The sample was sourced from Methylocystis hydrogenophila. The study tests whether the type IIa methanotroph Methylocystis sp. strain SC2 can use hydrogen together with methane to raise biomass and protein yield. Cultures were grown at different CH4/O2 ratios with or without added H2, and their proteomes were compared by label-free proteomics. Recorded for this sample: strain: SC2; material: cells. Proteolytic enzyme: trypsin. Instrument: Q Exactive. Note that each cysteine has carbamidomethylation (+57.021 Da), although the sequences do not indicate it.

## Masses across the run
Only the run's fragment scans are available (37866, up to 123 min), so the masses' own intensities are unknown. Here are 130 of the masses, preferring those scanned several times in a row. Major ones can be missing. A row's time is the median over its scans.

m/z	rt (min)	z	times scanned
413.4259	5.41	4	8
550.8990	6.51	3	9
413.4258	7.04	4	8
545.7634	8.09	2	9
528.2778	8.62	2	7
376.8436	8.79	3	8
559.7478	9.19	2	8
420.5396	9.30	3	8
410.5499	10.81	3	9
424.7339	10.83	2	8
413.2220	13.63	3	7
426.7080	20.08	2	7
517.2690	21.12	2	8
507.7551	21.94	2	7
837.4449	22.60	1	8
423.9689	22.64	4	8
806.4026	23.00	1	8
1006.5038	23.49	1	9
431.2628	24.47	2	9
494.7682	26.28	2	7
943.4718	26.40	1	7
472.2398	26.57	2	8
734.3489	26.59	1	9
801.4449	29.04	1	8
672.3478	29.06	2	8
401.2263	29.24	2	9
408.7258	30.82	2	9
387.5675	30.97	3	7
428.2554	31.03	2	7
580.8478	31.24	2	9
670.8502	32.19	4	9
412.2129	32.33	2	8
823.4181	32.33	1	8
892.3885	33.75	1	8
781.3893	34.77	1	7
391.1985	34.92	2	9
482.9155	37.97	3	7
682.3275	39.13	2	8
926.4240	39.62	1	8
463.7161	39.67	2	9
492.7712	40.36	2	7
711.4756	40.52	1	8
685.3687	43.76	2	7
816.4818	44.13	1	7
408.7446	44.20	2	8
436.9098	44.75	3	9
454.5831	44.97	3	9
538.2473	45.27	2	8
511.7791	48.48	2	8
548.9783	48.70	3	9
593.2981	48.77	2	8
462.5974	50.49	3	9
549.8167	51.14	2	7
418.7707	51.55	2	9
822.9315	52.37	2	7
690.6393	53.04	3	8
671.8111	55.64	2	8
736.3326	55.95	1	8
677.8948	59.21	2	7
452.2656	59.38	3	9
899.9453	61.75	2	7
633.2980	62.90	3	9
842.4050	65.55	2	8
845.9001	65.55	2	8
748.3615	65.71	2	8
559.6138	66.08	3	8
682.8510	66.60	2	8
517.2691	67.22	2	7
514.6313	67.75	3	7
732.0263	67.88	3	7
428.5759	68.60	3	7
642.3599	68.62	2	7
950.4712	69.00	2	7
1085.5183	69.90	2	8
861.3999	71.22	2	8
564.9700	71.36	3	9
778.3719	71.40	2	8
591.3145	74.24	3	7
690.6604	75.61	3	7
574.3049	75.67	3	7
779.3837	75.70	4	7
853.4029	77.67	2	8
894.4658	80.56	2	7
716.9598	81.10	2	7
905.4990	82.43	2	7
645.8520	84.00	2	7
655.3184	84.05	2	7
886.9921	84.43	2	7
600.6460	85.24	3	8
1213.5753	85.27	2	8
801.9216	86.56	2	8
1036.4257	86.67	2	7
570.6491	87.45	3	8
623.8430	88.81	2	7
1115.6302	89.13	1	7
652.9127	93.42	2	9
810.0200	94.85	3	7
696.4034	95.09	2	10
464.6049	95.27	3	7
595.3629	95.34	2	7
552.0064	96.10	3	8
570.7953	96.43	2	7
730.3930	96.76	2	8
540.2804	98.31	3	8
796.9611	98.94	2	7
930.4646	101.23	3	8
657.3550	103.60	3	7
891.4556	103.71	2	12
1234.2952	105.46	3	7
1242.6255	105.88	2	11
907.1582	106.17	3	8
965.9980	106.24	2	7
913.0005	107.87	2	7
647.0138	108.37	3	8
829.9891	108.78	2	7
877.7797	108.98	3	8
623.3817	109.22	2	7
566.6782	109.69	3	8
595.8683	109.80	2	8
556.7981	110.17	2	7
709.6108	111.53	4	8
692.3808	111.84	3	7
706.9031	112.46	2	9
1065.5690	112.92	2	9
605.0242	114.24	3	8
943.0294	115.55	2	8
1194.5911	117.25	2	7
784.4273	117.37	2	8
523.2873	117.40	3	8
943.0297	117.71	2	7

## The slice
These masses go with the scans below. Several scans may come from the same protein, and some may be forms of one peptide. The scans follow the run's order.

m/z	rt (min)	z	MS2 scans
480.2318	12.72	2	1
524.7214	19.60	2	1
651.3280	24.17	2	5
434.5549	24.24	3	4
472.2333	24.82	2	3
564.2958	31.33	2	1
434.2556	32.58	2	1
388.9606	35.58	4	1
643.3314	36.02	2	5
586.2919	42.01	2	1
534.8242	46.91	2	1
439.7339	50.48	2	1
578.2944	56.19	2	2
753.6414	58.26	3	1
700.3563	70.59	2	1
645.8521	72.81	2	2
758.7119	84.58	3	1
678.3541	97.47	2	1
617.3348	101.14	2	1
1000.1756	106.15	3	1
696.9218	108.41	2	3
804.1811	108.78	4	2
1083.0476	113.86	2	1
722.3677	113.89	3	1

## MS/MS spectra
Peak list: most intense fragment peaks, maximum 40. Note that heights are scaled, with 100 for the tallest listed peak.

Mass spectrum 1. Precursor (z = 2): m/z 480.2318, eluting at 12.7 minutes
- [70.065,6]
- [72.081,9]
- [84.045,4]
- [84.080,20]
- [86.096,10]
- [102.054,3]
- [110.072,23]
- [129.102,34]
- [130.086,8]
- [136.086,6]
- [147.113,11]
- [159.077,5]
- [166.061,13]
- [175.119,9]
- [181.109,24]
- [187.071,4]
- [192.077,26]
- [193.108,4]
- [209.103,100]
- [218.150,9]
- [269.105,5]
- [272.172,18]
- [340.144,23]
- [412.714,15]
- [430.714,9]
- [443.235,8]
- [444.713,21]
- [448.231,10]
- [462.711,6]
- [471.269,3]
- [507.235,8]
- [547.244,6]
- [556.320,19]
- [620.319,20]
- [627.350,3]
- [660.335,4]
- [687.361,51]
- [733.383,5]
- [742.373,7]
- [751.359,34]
Proposed peptide: AHMLANM[Oxidation]R (prob. 99%)
Peak labels:
175.119 → y_1+
507.235 → y_4+
620.319 → y_5+
751.359 → y_6+
444.713 → y_7++
209.103 → b_2+
340.144 → b_3+
443.235 → y_4-CH4SO+
556.320 → y_5-CH4SO+
687.361 → y_6-CH4SO+
412.714 → y_7-CH4SO++
181.109 → a_2+
448.231 → p-CH4SO++
269.105 → HM internal
86.096 → imm L/I
110.072 → imm H

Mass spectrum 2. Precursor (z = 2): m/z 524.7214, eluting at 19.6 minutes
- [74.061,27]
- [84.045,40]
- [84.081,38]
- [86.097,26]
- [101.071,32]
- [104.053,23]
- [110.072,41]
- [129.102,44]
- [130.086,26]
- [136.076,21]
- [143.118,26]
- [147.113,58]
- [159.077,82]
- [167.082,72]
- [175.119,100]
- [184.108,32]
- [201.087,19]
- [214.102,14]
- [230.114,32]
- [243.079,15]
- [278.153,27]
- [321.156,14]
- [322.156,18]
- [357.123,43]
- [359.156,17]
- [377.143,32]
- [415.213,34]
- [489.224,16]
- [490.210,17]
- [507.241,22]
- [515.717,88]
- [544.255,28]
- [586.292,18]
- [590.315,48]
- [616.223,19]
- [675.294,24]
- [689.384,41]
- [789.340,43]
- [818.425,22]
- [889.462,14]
Proposed peptide: QMNMEHMK (prob. 99%)
Peak labels:
147.113 → y_1+
278.153 → y_2+
415.213 → y_3+
544.255 → y_4+
675.294 → y_5+
789.340 → y_6+
129.102 → y_1-H2O+
130.086 → y_1-NH3+
243.079 → b_2-NH3+
357.123 → b_3-NH3+
616.223 → b_5-H2O+
377.143 → b_6-H2O++
101.071 → a_1+
515.717 → p-H2O++
84.045 → imm E-H2O
84.081 → imm K-NH3
104.053 → imm M
110.072 → imm H

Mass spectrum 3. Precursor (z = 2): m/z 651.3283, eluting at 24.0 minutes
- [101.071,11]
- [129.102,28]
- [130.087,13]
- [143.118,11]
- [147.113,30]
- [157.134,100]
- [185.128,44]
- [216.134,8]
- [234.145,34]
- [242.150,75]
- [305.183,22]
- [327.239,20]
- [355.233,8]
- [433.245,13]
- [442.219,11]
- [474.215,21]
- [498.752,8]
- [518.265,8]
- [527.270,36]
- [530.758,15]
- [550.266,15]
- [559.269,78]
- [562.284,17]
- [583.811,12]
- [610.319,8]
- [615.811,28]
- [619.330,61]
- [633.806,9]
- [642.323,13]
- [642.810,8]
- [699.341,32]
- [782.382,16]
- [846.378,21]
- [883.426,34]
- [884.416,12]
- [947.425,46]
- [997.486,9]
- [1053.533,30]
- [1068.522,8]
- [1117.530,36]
Proposed peptide: ALGLTM[Oxidation]HEQASK (prob. 99%)
Peak labels:
147.113 → y_1+
234.145 → y_2+
305.183 → y_3+
433.245 → y_4+
562.284 → y_5+
699.341 → y_6+
846.378 → y_7+
947.425 → y_8+
474.215 → y_8++
530.758 → y_9++
1117.530 → y_10+
559.269 → y_10++
615.811 → y_11++
185.128 → b_2+
242.150 → b_3+
355.233 → b_4+
997.486 → b_9+
1068.522 → b_10+
129.102 → y_1-H2O+
130.087 → y_1-NH3+
216.134 → y_2-H2O+
782.382 → y_7-CH4SO+
883.426 → y_8-CH4SO+
442.219 → y_8-CH4SO++
1053.533 → y_10-CH4SO+
527.270 → y_10-CH4SO++
550.266 → y_10-H2O++
583.811 → y_11-CH4SO++
157.134 → a_2+
327.239 → a_4+
619.330 → p-CH4SO++
642.323 → p-H2O++
642.810 → p-NH3++
101.071 → imm Q

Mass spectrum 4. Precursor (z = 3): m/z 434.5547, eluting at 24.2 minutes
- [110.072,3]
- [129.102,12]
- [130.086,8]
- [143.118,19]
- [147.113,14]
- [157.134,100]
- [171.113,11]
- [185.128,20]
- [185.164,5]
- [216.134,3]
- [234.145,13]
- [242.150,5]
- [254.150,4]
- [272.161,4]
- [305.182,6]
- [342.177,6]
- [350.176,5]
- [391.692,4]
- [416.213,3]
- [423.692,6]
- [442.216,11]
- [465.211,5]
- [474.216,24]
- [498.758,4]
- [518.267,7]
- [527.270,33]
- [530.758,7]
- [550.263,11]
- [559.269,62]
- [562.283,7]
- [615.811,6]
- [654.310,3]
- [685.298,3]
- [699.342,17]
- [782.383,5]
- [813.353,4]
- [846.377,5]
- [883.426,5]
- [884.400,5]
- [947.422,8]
Same neutral mass as scan 3, in a different charge state and at about the same time. Shared peaks include scan 3's y_5+, y_6+, y_7+, y_8+, y_8++, y_9++, y_10++ and y_11++.
Proposed peptide: ALGLTM[Oxidation]HEQASK (prob. 99%)
Peak labels:
147.113 → y_1+
234.145 → y_2+
305.182 → y_3+
562.283 → y_5+
699.342 → y_6+
350.176 → y_6++
846.377 → y_7+
423.692 → y_7++
947.422 → y_8+
474.216 → y_8++
530.758 → y_9++
559.269 → y_10++
615.811 → y_11++
185.128 → b_2+
242.150 → b_3+
129.102 → y_1-H2O+
130.086 → y_1-NH3+
216.134 → y_2-H2O+
416.213 → y_4-NH3+
782.383 → y_7-CH4SO+
391.692 → y_7-CH4SO++
883.426 → y_8-CH4SO+
442.216 → y_8-CH4SO++
465.211 → y_8-H2O++
498.758 → y_9-CH4SO++
527.270 → y_10-CH4SO++
550.263 → y_10-H2O++
157.134 → a_2+
143.118 → LG-CO internal
171.113 → LG internal
254.150 → GLT-H2O internal
272.161 → GLT internal
110.072 → imm H

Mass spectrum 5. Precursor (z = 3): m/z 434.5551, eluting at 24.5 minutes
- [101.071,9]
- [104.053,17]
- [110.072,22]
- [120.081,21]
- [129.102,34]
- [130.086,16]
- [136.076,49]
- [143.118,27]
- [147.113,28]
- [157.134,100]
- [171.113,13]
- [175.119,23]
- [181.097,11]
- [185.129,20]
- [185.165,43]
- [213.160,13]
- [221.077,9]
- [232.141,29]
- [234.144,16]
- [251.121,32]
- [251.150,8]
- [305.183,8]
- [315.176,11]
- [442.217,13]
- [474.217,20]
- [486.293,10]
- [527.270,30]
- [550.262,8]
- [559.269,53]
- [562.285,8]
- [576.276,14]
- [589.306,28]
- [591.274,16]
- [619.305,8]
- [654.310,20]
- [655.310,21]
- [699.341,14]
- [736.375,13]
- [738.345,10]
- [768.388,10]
Same precursor as scan 4 and at about the same time. Recurring here: that scan's b_2+, y_1+, y_2+, y_3+, y_5+, y_6+, y_8++ and y_10++.
Proposed peptide: ALGLTM[Oxidation]HEQASK (prob. 99%)
Peak labels:
147.113 → y_1+
234.144 → y_2+
305.183 → y_3+
562.285 → y_5+
699.341 → y_6+
474.217 → y_8++
559.269 → y_10++
185.129 → b_2+
129.102 → y_1-H2O+
130.086 → y_1-NH3+
442.217 → y_8-CH4SO++
527.270 → y_10-CH4SO++
550.262 → y_10-H2O++
157.134 → a_2+
101.071 → imm Q
104.053 → imm M
110.072 → imm H

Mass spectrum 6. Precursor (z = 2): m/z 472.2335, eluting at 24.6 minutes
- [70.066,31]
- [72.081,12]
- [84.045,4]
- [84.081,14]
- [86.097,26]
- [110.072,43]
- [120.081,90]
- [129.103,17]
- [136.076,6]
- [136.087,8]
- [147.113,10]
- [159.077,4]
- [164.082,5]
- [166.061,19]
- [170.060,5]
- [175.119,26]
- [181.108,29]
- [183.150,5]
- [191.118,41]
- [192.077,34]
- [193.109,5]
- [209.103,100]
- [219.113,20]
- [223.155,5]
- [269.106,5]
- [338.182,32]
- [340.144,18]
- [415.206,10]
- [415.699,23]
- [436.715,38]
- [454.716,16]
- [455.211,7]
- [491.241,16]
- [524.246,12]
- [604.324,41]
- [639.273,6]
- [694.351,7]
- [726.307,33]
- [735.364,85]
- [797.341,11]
Compared with scan 1, the neutral mass is about 16.00 Da lighter. Recurring here: scan 1's b_2+, b_3+ and y_1+. Moved by the same mass, divided by the ion's charge: that scan's y_4+ to 491.241, y_5+ to 604.324, y_6+ to 735.364, y_7++ to 436.715.
Proposed peptide: AHMLANMR (prob. 99%)
Peak labels:
175.119 → y_1+
491.241 → y_4+
604.324 → y_5+
735.364 → y_6+
436.715 → y_7++
209.103 → b_2+
340.144 → b_3+
181.108 → a_2+
269.106 → HM internal
86.097 → imm L/I
110.072 → imm H

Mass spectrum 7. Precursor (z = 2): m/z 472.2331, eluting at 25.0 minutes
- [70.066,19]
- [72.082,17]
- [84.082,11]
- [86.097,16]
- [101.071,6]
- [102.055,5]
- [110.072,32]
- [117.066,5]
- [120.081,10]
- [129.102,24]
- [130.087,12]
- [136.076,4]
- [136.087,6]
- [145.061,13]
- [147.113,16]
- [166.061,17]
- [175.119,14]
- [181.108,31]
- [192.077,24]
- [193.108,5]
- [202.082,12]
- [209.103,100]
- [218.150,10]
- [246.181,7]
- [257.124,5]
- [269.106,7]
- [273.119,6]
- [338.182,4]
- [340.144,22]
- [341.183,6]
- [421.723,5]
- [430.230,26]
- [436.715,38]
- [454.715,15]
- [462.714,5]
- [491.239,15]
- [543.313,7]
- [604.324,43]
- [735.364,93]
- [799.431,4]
Same precursor as scan 6 and at about the same time. Shared peaks include that scan's b_2+, b_3+, y_1+, y_4+, y_5+, y_6+ and y_7++.
Proposed peptide: AHMLANMR (prob. 99%)
Peak labels:
175.119 → y_1+
491.239 → y_4+
604.324 → y_5+
735.364 → y_6+
436.715 → y_7++
209.103 → b_2+
340.144 → b_3+
181.108 → a_2+
269.106 → HM internal
86.097 → imm L/I
110.072 → imm H

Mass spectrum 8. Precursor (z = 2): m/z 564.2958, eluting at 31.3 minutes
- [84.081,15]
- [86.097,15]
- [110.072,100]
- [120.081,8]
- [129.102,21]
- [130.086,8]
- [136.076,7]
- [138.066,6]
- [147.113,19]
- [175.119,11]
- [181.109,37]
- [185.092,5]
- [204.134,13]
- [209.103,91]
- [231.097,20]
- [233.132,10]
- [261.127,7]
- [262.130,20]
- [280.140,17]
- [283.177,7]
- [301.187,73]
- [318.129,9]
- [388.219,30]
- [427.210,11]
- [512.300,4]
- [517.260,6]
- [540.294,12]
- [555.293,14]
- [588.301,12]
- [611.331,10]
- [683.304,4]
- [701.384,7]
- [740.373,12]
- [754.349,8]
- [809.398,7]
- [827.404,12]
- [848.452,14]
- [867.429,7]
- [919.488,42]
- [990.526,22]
Proposed peptide: HAAFLAESPGK (prob. 99%)
Peak labels:
147.113 → y_1+
204.134 → y_2+
301.187 → y_3+
388.219 → y_4+
517.260 → y_5+
588.301 → y_6+
701.384 → y_7+
848.452 → y_8+
919.488 → y_9+
990.526 → y_10+
209.103 → b_2+
280.140 → b_3+
427.210 → b_4+
540.294 → b_5+
611.331 → b_6+
740.373 → b_7+
827.404 → b_8+
129.102 → y_1-H2O+
130.086 → y_1-NH3+
283.177 → y_3-H2O+
262.130 → b_3-H2O+
809.398 → b_8-H2O+
181.109 → a_2+
512.300 → a_5+
555.293 → p-H2O++
185.092 → SP internal
84.081 → imm K-NH3
86.097 → imm L/I
110.072 → imm H
120.081 → imm F

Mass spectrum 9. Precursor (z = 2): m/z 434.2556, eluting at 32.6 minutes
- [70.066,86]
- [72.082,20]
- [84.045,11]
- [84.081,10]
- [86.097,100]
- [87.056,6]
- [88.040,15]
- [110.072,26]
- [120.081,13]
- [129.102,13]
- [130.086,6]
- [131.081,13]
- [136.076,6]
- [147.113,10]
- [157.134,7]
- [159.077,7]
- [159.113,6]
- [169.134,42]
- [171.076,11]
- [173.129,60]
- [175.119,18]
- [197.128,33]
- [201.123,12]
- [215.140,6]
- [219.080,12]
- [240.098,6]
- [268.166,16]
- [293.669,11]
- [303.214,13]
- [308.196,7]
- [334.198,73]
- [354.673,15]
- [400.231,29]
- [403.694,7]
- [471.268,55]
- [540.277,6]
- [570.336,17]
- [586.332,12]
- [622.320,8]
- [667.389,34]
Proposed peptide: SIPVAPGAR (prob. 99%)
Peak labels:
175.119 → y_1+
400.231 → y_4+
471.268 → y_5+
570.336 → y_6+
667.389 → y_7+
334.198 → y_7++
201.123 → b_2+
173.129 → a_2+
169.134 → PV-CO internal
197.128 → PV internal
268.166 → PVA internal
70.066 → imm P
72.082 → imm V
86.097 → imm L/I

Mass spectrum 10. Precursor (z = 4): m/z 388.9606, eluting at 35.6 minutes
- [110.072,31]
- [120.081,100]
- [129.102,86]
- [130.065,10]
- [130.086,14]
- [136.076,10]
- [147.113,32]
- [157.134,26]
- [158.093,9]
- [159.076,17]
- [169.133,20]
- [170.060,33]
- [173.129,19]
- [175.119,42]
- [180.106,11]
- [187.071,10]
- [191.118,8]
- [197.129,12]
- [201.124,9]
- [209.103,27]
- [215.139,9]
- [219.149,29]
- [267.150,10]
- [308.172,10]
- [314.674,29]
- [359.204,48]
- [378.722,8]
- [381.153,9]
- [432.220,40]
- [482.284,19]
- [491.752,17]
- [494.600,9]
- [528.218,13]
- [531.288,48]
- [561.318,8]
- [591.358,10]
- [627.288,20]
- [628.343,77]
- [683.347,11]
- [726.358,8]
Proposed peptide: AGAHDFVVKPVGAER (prob. 90%)
Peak labels:
175.119 → y_1+
432.220 → y_4+
531.288 → y_5+
628.343 → y_6+
314.674 → y_6++
378.722 → y_7++
494.600 → y_14+++
158.093 → y_1-NH3+
169.133 → PV-CO internal
197.129 → PV internal
209.103 → AH internal
381.153 → GAHD internal
110.072 → imm H
120.081 → imm F

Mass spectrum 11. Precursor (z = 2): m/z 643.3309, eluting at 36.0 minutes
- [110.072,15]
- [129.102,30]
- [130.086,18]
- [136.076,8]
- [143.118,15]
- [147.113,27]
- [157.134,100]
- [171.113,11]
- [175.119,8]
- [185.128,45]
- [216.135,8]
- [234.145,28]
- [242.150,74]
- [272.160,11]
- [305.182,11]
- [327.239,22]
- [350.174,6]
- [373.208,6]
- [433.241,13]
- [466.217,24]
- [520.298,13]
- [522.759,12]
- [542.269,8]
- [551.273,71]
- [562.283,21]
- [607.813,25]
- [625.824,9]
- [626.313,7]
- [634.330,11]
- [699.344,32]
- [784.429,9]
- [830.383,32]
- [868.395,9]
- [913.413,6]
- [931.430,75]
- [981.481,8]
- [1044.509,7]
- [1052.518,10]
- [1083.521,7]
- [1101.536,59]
Against scan 3, this peptide measures about 15.99 Da lighter. The peaks in common include scan 3's b_2+, b_3+, y_1+, y_2+, y_3+, y_4+, y_5+ and y_6+. Shifted by that mass, divided by the ion's charge: scan 3's b_9+ to 981.481, b_10+ to 1052.518, y_7+ to 830.383, y_8+ to 931.430, y_8++ to 466.217.
Proposed peptide: ALGLTMHEQASK (prob. 99%)
Peak labels:
147.113 → y_1+
234.145 → y_2+
305.182 → y_3+
433.241 → y_4+
562.283 → y_5+
699.344 → y_6+
350.174 → y_6++
830.383 → y_7+
931.430 → y_8+
466.217 → y_8++
1044.509 → y_9+
522.759 → y_9++
1101.536 → y_10+
551.273 → y_10++
607.813 → y_11++
185.128 → b_2+
242.150 → b_3+
981.481 → b_9+
1052.518 → b_10+
129.102 → y_1-H2O+
130.086 → y_1-NH3+
216.135 → y_2-H2O+
913.413 → y_8-H2O+
1083.521 → y_10-H2O+
542.269 → y_10-H2O++
157.134 → a_2+
634.330 → p-H2O++
143.118 → LG-CO internal
171.113 → LG internal
272.160 → GLT internal
110.072 → imm H

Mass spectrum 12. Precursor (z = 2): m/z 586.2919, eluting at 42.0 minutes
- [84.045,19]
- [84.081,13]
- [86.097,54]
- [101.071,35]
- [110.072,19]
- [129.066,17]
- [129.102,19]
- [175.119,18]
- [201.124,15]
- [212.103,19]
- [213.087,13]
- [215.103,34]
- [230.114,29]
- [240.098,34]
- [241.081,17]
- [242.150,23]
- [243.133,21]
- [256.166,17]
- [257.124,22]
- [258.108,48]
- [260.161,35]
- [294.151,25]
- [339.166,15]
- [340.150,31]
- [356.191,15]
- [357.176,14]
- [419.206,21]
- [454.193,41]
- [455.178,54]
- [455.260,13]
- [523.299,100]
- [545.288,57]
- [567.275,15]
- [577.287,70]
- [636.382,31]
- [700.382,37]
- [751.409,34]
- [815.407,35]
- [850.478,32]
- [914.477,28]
Proposed peptide: QEVDLPAPM[Oxidation]R (prob. 99%)
Peak labels:
175.119 → y_1+
419.206 → y_3+
294.151 → y_5++
700.382 → y_6+
815.407 → y_7+
914.477 → y_8+
258.108 → b_2+
357.176 → b_3+
523.299 → y_5-CH4SO+
636.382 → y_6-CH4SO+
751.409 → y_7-CH4SO+
850.478 → y_8-CH4SO+
240.098 → b_2-H2O+
241.081 → b_2-NH3+
339.166 → b_3-H2O+
340.150 → b_3-NH3+
454.193 → b_4-H2O+
455.178 → b_4-NH3+
567.275 → b_5-H2O+
101.071 → a_1+
230.114 → a_2+
577.287 → p-H2O++
215.103 → VD internal
84.045 → imm E-H2O
86.097 → imm L/I

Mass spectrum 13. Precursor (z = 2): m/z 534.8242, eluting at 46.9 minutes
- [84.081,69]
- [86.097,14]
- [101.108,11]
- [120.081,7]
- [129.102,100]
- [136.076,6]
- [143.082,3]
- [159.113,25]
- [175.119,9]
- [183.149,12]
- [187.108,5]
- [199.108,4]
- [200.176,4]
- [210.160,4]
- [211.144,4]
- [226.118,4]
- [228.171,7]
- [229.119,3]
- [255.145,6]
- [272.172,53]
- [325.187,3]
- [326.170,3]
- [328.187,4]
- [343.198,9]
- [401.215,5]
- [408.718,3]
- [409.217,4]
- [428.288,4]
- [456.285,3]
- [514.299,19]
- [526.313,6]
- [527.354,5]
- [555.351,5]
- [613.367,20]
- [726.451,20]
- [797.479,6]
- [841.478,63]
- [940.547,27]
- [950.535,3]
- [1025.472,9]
Proposed peptide: KVDLVIEPR (prob. 99%)
Peak labels:
175.119 → y_1+
272.172 → y_2+
401.215 → y_3+
514.299 → y_4+
613.367 → y_5+
726.451 → y_6+
841.478 → y_7+
940.547 → y_8+
228.171 → b_2+
343.198 → b_3+
456.285 → b_4+
555.351 → b_5+
797.479 → b_7+
255.145 → y_2-NH3+
210.160 → b_2-H2O+
211.144 → b_2-NH3+
325.187 → b_3-H2O+
326.170 → b_3-NH3+
101.108 → a_1+
200.176 → a_2+
428.288 → a_4+
527.354 → a_5+
526.313 → p-NH3++
229.119 → DL internal
328.187 → VDL internal
84.081 → imm K-NH3
86.097 → imm L/I

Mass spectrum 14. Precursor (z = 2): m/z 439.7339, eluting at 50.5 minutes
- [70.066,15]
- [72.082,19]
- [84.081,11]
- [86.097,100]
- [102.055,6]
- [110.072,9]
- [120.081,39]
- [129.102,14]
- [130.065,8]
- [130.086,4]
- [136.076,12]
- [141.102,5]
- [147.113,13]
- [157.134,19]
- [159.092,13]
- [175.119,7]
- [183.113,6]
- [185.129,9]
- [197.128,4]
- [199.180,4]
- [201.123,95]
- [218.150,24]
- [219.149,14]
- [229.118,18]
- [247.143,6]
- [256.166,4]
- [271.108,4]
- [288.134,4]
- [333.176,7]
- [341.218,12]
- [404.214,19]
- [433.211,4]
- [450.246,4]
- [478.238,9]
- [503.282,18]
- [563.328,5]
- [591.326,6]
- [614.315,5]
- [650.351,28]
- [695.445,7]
Proposed peptide: DLFVADAK (prob. 99%)
Peak labels:
147.113 → y_1+
218.150 → y_2+
333.176 → y_3+
404.214 → y_4+
503.282 → y_5+
650.351 → y_6+
229.118 → b_2+
129.102 → y_1-H2O+
130.086 → y_1-NH3+
201.123 → a_2+
219.149 → FV-CO internal
247.143 → FV internal
433.211 → FVAD internal
72.082 → imm V
84.081 → imm K-NH3
86.097 → imm L/I
120.081 → imm F

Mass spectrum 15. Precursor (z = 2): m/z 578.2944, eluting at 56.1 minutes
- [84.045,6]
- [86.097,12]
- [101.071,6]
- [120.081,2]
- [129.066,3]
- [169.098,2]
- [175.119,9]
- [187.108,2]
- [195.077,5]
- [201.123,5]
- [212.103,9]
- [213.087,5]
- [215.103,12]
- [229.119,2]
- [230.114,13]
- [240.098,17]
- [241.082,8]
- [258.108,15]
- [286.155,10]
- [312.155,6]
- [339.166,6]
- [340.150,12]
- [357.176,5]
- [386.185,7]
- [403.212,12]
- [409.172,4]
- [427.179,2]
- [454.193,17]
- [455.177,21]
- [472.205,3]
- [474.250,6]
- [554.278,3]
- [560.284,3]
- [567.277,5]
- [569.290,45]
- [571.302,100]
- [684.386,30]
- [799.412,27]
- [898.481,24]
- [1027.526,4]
Relative to scan 12, this peptide measures about 16.00 Da lighter. Shared peaks include scan 12's b_2+, b_3+ and y_1+. Moved by the same mass, divided by the ion's charge: that scan's y_3+ to 403.212, y_5++ to 286.155, y_6+ to 684.386, y_7+ to 799.412, y_8+ to 898.481.
Proposed peptide: QEVDLPAPMR (prob. 99%)
Peak labels:
175.119 → y_1+
403.212 → y_3+
474.250 → y_4+
571.302 → y_5+
286.155 → y_5++
684.386 → y_6+
799.412 → y_7+
898.481 → y_8+
1027.526 → y_9+
258.108 → b_2+
357.176 → b_3+
472.205 → b_4+
386.185 → y_3-NH3+
554.278 → y_5-NH3+
240.098 → b_2-H2O+
241.082 → b_2-NH3+
339.166 → b_3-H2O+
340.150 → b_3-NH3+
454.193 → b_4-H2O+
455.177 → b_4-NH3+
567.277 → b_5-H2O+
101.071 → a_1+
230.114 → a_2+
569.290 → p-H2O++
169.098 → PA internal
187.108 → VD-CO internal
201.123 → EV-CO internal
215.103 → VD internal
229.119 → EV internal
84.045 → imm E-H2O
86.097 → imm L/I

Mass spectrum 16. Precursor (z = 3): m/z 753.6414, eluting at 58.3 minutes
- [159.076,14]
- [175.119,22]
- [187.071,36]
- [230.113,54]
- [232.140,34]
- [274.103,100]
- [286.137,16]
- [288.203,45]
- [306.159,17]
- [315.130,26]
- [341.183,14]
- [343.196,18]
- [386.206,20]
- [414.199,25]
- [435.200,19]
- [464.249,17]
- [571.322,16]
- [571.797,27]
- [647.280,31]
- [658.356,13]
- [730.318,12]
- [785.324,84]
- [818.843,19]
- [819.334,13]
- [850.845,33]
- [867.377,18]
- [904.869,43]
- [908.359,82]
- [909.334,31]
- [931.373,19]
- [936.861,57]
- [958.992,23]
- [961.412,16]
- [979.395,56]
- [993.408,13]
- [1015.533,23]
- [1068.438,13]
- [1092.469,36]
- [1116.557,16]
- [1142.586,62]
Proposed peptide: SGELGDMPAMMAHHM[Oxidation]PDEMR (prob. 98%)
Peak labels:
175.119 → y_1+
306.159 → y_2+
435.200 → y_3+
647.280 → y_5+
931.373 → y_7+
1068.438 → y_8+
785.324 → y_13++
850.845 → y_14++
908.359 → y_15++
936.861 → y_16++
993.408 → y_17++
274.103 → b_3+
730.318 → y_6-CH4SO+
867.377 → y_7-CH4SO+
818.843 → y_14-CH4SO++
904.869 → y_16-CH4SO++
961.412 → y_17-CH4SO++
286.137 → LGD internal

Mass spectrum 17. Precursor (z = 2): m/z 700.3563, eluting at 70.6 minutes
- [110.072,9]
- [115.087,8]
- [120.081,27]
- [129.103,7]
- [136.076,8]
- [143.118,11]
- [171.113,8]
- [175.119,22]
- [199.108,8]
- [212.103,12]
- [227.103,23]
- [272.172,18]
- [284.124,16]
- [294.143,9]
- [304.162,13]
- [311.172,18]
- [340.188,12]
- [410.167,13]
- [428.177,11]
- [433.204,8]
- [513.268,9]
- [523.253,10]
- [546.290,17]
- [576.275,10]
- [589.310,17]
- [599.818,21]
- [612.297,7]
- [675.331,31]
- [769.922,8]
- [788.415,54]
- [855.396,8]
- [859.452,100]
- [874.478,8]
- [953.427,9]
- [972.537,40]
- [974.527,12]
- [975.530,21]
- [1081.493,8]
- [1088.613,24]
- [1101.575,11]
Proposed peptide: SGGPELALELEER (prob. 99%)
Peak labels:
175.119 → y_1+
304.162 → y_2+
433.204 → y_3+
546.290 → y_4+
675.331 → y_5+
788.415 → y_6+
859.452 → y_7+
972.537 → y_8+
1101.575 → y_9+
599.818 → y_10++
428.177 → b_5+
612.297 → b_7+
410.167 → b_5-H2O+
523.253 → b_6-H2O+
199.108 → PE-CO internal
212.103 → GGP internal
227.103 → PE internal
284.124 → GPE internal
340.188 → PEL internal

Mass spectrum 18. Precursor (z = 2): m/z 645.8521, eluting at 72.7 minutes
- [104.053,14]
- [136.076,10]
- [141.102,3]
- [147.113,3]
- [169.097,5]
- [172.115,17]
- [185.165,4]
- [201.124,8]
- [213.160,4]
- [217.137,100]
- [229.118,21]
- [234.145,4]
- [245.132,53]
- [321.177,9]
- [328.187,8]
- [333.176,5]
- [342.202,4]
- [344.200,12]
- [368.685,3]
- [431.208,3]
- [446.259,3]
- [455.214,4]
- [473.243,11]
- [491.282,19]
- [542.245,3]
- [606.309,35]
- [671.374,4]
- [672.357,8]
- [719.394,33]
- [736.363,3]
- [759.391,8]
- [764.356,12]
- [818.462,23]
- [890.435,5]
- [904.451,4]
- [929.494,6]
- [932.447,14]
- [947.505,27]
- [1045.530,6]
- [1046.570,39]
Proposed peptide: unidentified

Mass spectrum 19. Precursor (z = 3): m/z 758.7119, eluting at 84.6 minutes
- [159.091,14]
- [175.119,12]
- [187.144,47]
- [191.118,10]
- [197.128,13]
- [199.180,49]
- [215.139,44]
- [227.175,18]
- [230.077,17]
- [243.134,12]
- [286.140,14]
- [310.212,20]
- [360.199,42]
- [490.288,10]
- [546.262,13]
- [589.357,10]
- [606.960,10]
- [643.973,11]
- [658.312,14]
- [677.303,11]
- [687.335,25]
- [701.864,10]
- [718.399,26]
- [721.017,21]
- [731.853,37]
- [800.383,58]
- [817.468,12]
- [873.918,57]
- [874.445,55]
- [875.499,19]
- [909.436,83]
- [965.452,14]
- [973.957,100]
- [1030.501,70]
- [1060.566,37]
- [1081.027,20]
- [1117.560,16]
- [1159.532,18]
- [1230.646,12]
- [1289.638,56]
Proposed peptide: unknown

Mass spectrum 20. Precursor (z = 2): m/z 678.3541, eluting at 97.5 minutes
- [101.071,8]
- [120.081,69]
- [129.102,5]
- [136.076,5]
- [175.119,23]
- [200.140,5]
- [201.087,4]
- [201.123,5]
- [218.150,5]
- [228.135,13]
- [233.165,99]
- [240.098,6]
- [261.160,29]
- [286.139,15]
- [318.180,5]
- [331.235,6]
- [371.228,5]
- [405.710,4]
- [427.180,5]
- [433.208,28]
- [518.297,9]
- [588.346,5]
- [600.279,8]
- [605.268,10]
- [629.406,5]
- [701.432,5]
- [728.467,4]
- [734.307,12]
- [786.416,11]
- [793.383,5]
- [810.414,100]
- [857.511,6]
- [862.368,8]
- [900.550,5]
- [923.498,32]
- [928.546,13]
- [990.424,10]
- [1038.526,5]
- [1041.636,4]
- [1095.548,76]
Proposed peptide: unassigned

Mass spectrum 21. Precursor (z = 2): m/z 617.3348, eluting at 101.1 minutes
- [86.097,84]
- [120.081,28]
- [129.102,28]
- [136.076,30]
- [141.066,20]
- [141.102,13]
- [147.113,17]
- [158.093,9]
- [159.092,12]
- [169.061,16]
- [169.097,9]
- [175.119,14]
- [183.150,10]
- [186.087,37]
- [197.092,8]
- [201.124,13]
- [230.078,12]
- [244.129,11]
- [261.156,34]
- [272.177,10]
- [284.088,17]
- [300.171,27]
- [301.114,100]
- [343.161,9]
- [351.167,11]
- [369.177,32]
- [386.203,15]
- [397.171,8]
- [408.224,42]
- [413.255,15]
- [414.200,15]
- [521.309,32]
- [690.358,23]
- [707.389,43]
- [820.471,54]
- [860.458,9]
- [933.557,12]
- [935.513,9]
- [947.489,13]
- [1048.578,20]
Proposed peptide: no peptide assigned

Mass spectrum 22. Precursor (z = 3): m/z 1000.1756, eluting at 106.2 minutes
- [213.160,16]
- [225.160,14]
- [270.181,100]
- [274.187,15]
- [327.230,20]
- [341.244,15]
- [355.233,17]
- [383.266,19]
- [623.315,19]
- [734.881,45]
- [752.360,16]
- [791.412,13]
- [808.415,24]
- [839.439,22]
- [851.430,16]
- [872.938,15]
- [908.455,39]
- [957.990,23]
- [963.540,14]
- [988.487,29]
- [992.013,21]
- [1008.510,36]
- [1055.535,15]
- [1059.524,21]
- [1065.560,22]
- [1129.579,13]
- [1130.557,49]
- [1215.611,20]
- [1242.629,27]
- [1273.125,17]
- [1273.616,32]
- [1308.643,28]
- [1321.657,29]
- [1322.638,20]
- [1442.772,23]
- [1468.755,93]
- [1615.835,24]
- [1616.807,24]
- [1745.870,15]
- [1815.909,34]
Proposed peptide: AVVLADGDELTVAEFPQIAAHVEGYEVR (prob. 99%)
Peak labels:
274.187 → y_2+
623.315 → y_5+
752.360 → y_6+
851.430 → y_7+
988.487 → y_8+
1059.524 → y_9+
1130.557 → y_10+
1468.755 → y_13+
734.881 → y_13++
1615.835 → y_14+
808.415 → y_14++
872.938 → y_15++
1815.909 → y_16+
908.455 → y_16++
957.990 → y_17++
1008.510 → y_18++
1129.579 → y_20++
1215.611 → y_22++
1273.125 → y_23++
1308.643 → y_24++
270.181 → b_3+
383.266 → b_4+
1065.560 → b_21-H2O++
213.160 → VL internal
1273.616 → y_23++ isotope

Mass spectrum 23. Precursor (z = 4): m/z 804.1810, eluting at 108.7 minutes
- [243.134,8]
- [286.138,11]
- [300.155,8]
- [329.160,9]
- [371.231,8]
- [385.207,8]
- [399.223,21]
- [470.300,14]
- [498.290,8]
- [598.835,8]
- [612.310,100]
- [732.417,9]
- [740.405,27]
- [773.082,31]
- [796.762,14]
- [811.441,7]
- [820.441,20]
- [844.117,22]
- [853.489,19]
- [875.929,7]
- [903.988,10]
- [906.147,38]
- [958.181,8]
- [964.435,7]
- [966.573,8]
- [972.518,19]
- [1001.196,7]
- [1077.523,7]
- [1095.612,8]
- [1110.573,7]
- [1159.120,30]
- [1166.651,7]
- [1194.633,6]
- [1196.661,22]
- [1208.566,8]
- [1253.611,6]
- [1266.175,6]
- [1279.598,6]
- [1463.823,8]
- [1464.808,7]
Proposed peptide: none found

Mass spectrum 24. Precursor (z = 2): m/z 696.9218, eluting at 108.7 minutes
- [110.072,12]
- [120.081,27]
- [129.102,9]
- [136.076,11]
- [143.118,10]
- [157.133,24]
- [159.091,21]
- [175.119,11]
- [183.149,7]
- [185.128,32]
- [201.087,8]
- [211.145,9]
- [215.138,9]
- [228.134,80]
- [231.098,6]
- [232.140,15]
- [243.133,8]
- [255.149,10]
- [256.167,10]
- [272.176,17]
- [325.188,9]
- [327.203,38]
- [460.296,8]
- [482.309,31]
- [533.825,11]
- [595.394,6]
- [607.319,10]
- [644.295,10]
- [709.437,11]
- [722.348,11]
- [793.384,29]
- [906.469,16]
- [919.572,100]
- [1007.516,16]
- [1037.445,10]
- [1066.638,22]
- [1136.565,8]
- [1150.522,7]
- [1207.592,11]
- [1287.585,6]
Proposed peptide: LNVFPINIPPLR (prob. 98%)
Peak labels:
175.119 → y_1+
482.309 → y_4+
595.394 → y_5+
709.437 → y_6+
919.572 → y_8+
1066.638 → y_9+
533.825 → y_9++
228.134 → b_2+
327.203 → b_3+
183.149 → PI-CO internal
211.145 → PI internal
325.188 → PIN internal
120.081 → imm F
Looks chimeric with: ALAETIADFLDGR (2+), giving b_2+ 185.128, y_2+ 232.140, b_3+ 256.167, y_5+ 607.319, y_6+ 722.348, y_7+ 793.384, y_8+ 906.469, y_9+ 1007.516, y_10+ 1136.565, y_11+ 1207.592

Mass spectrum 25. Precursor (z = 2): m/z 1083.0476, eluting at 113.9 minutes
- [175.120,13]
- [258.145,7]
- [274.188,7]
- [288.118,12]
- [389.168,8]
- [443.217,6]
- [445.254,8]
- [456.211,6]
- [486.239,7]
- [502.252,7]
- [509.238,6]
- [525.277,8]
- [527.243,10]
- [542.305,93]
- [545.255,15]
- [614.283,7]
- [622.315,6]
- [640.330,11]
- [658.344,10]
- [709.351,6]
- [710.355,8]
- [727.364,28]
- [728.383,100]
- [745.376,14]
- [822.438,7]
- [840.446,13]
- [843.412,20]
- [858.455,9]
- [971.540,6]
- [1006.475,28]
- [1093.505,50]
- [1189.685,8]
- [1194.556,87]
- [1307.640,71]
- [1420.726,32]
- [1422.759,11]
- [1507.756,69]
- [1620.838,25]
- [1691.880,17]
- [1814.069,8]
Proposed peptide: GVTSEALSLLTSYDWPGNVR (prob. 99%)
Peak labels:
175.120 → y_1+
274.188 → y_2+
445.254 → y_4+
542.305 → y_5+
728.383 → y_6+
843.412 → y_7+
1006.475 → y_8+
1093.505 → y_9+
1194.556 → y_10+
1307.640 → y_11+
1420.726 → y_12+
1507.756 → y_13+
1620.838 → y_14+
1691.880 → y_15+
258.145 → b_3+
545.255 → b_6+
658.344 → b_7+
745.376 → b_8+
858.455 → b_9+
971.540 → b_10+
525.277 → y_5-NH3+
456.211 → b_5-H2O+
527.243 → b_6-H2O+
640.330 → b_7-H2O+
727.364 → b_8-H2O+
840.446 → b_9-H2O+
288.118 → SEA internal
389.168 → TSEA internal

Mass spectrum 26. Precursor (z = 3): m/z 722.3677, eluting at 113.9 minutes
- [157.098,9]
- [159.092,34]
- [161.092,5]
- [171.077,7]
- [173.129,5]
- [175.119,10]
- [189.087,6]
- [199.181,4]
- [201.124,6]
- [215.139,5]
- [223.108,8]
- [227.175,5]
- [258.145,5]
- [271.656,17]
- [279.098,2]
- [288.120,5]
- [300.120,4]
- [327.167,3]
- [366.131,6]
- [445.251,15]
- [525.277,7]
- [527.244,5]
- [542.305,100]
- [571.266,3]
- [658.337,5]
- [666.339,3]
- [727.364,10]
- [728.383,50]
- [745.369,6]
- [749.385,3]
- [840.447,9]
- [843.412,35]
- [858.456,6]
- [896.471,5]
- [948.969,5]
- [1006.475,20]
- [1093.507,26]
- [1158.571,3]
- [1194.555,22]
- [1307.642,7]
Same neutral mass as scan 25, in a different charge state and at about the same time. The peaks in common include that scan's y_4+, y_5+, y_6+, y_7+, y_8+, y_9+, y_10+ and y_11+.
Proposed peptide: GVTSEALSLLTSYDWPGNVR (prob. 99%)
Peak labels:
175.119 → y_1+
445.251 → y_4+
542.305 → y_5+
271.656 → y_5++
728.383 → y_6+
843.412 → y_7+
1006.475 → y_8+
1093.507 → y_9+
1194.555 → y_10+
1307.642 → y_11+
157.098 → b_2+
258.145 → b_3+
658.337 → b_7+
745.369 → b_8+
858.456 → b_9+
525.277 → y_5-NH3+
327.167 → b_4-H2O+
527.244 → b_6-H2O+
727.364 → b_8-H2O+
840.447 → b_9-H2O+
161.092 → TS-CO internal
171.077 → TS-H2O internal
173.129 → VT-CO internal
189.087 → TS internal
199.181 → LL-CO internal
201.124 → VT internal
215.139 → LT internal
227.175 → LL internal
279.098 → YD internal
288.120 → SEA internal
366.131 → SYD internal
159.092 → imm W

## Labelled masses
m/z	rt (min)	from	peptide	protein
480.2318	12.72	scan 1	AHMLANM[Oxidation]R	Cytochrome c (A0ABX6EK95)
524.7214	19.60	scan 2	QMNMEHMK	Cytochrome c (A0ABX6EK95)
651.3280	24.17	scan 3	ALGLTM[Oxidation]HEQASK	Cytochrome c (A0ABX6EK95)
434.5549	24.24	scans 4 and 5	ALGLTM[Oxidation]HEQASK	Cytochrome c (A0ABX6EK95)
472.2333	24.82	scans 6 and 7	AHMLANMR	Cytochrome c (A0ABX6EK95)
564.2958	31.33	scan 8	HAAFLAESPGK	Multicopper oxidase family protein (A0A3G8M3P3)
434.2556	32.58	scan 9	SIPVAPGAR	Multicopper oxidase family protein (A0A3G8M3P3)
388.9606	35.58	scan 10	AGAHDFVVKPVGAER	DNA-binding transcriptional regulator NtrC (A0A3G8M3C9)
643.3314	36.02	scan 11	ALGLTMHEQASK	Cytochrome c (A0ABX6EK95)
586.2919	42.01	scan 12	QEVDLPAPM[Oxidation]R	Cytochrome c (A0ABX6EK95)
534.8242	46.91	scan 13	KVDLVIEPR	Multicopper oxidase family protein (A0A3G8M3P3)
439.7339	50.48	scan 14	DLFVADAK	Multicopper oxidase family protein (A0A3G8M3P3)
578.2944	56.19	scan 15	QEVDLPAPMR	Cytochrome c (A0ABX6EK95)
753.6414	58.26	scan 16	SGELGDMPAMMAHHM[Oxidation]PDEMR	Cytochrome c (A0ABX6EK95)
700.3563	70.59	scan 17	SGGPELALELEER	sufC
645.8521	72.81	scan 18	unlabelled	-
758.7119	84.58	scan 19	unlabelled	-
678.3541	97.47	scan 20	unlabelled	-
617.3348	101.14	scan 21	unlabelled	-
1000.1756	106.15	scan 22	AVVLADGDELTVAEFPQIAAHVEGYEVR	DNA-binding transcriptional regulator NtrC (A0A3G8M3C9)
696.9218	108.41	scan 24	LNVFPINIPPLR	DNA-binding transcriptional regulator NtrC (A0A3G8M3C9)
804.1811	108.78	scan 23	unlabelled	-
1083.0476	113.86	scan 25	GVTSEALSLLTSYDWPGNVR	DNA-binding transcriptional regulator NtrC (A0A3G8M3C9)
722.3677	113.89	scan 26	GVTSEALSLLTSYDWPGNVR	DNA-binding transcriptional regulator NtrC (A0A3G8M3C9)

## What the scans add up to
- Scans 1, 2, 3, 4, 5, 6, 7, 11, 12, 15 and 16: 5 peptides of Cytochrome c (F7D13_09785, A0ABX6EK95, Methylocystis rosea). These scans cover residues 34-41, 51-68 and 113-144 of its 182 residues.
- Scans 8, 9, 13 and 14: 4 peptides of Multicopper oxidase family protein (EHO51_03780, A0A3G8M3P3, Methylocystis rosea). These scans cover residues 258-266, 294-301, 331-339 and 419-429 of its 451 residues.
- Scans 10, 22, 24, 25 and 26: 4 peptides of DNA-binding transcriptional regulator NtrC (EHO51_00945, A0A3G8M3C9, Methylocystis rosea). These scans cover residues 98-112, 307-318, 345-364 and 373-400 of its 500 residues.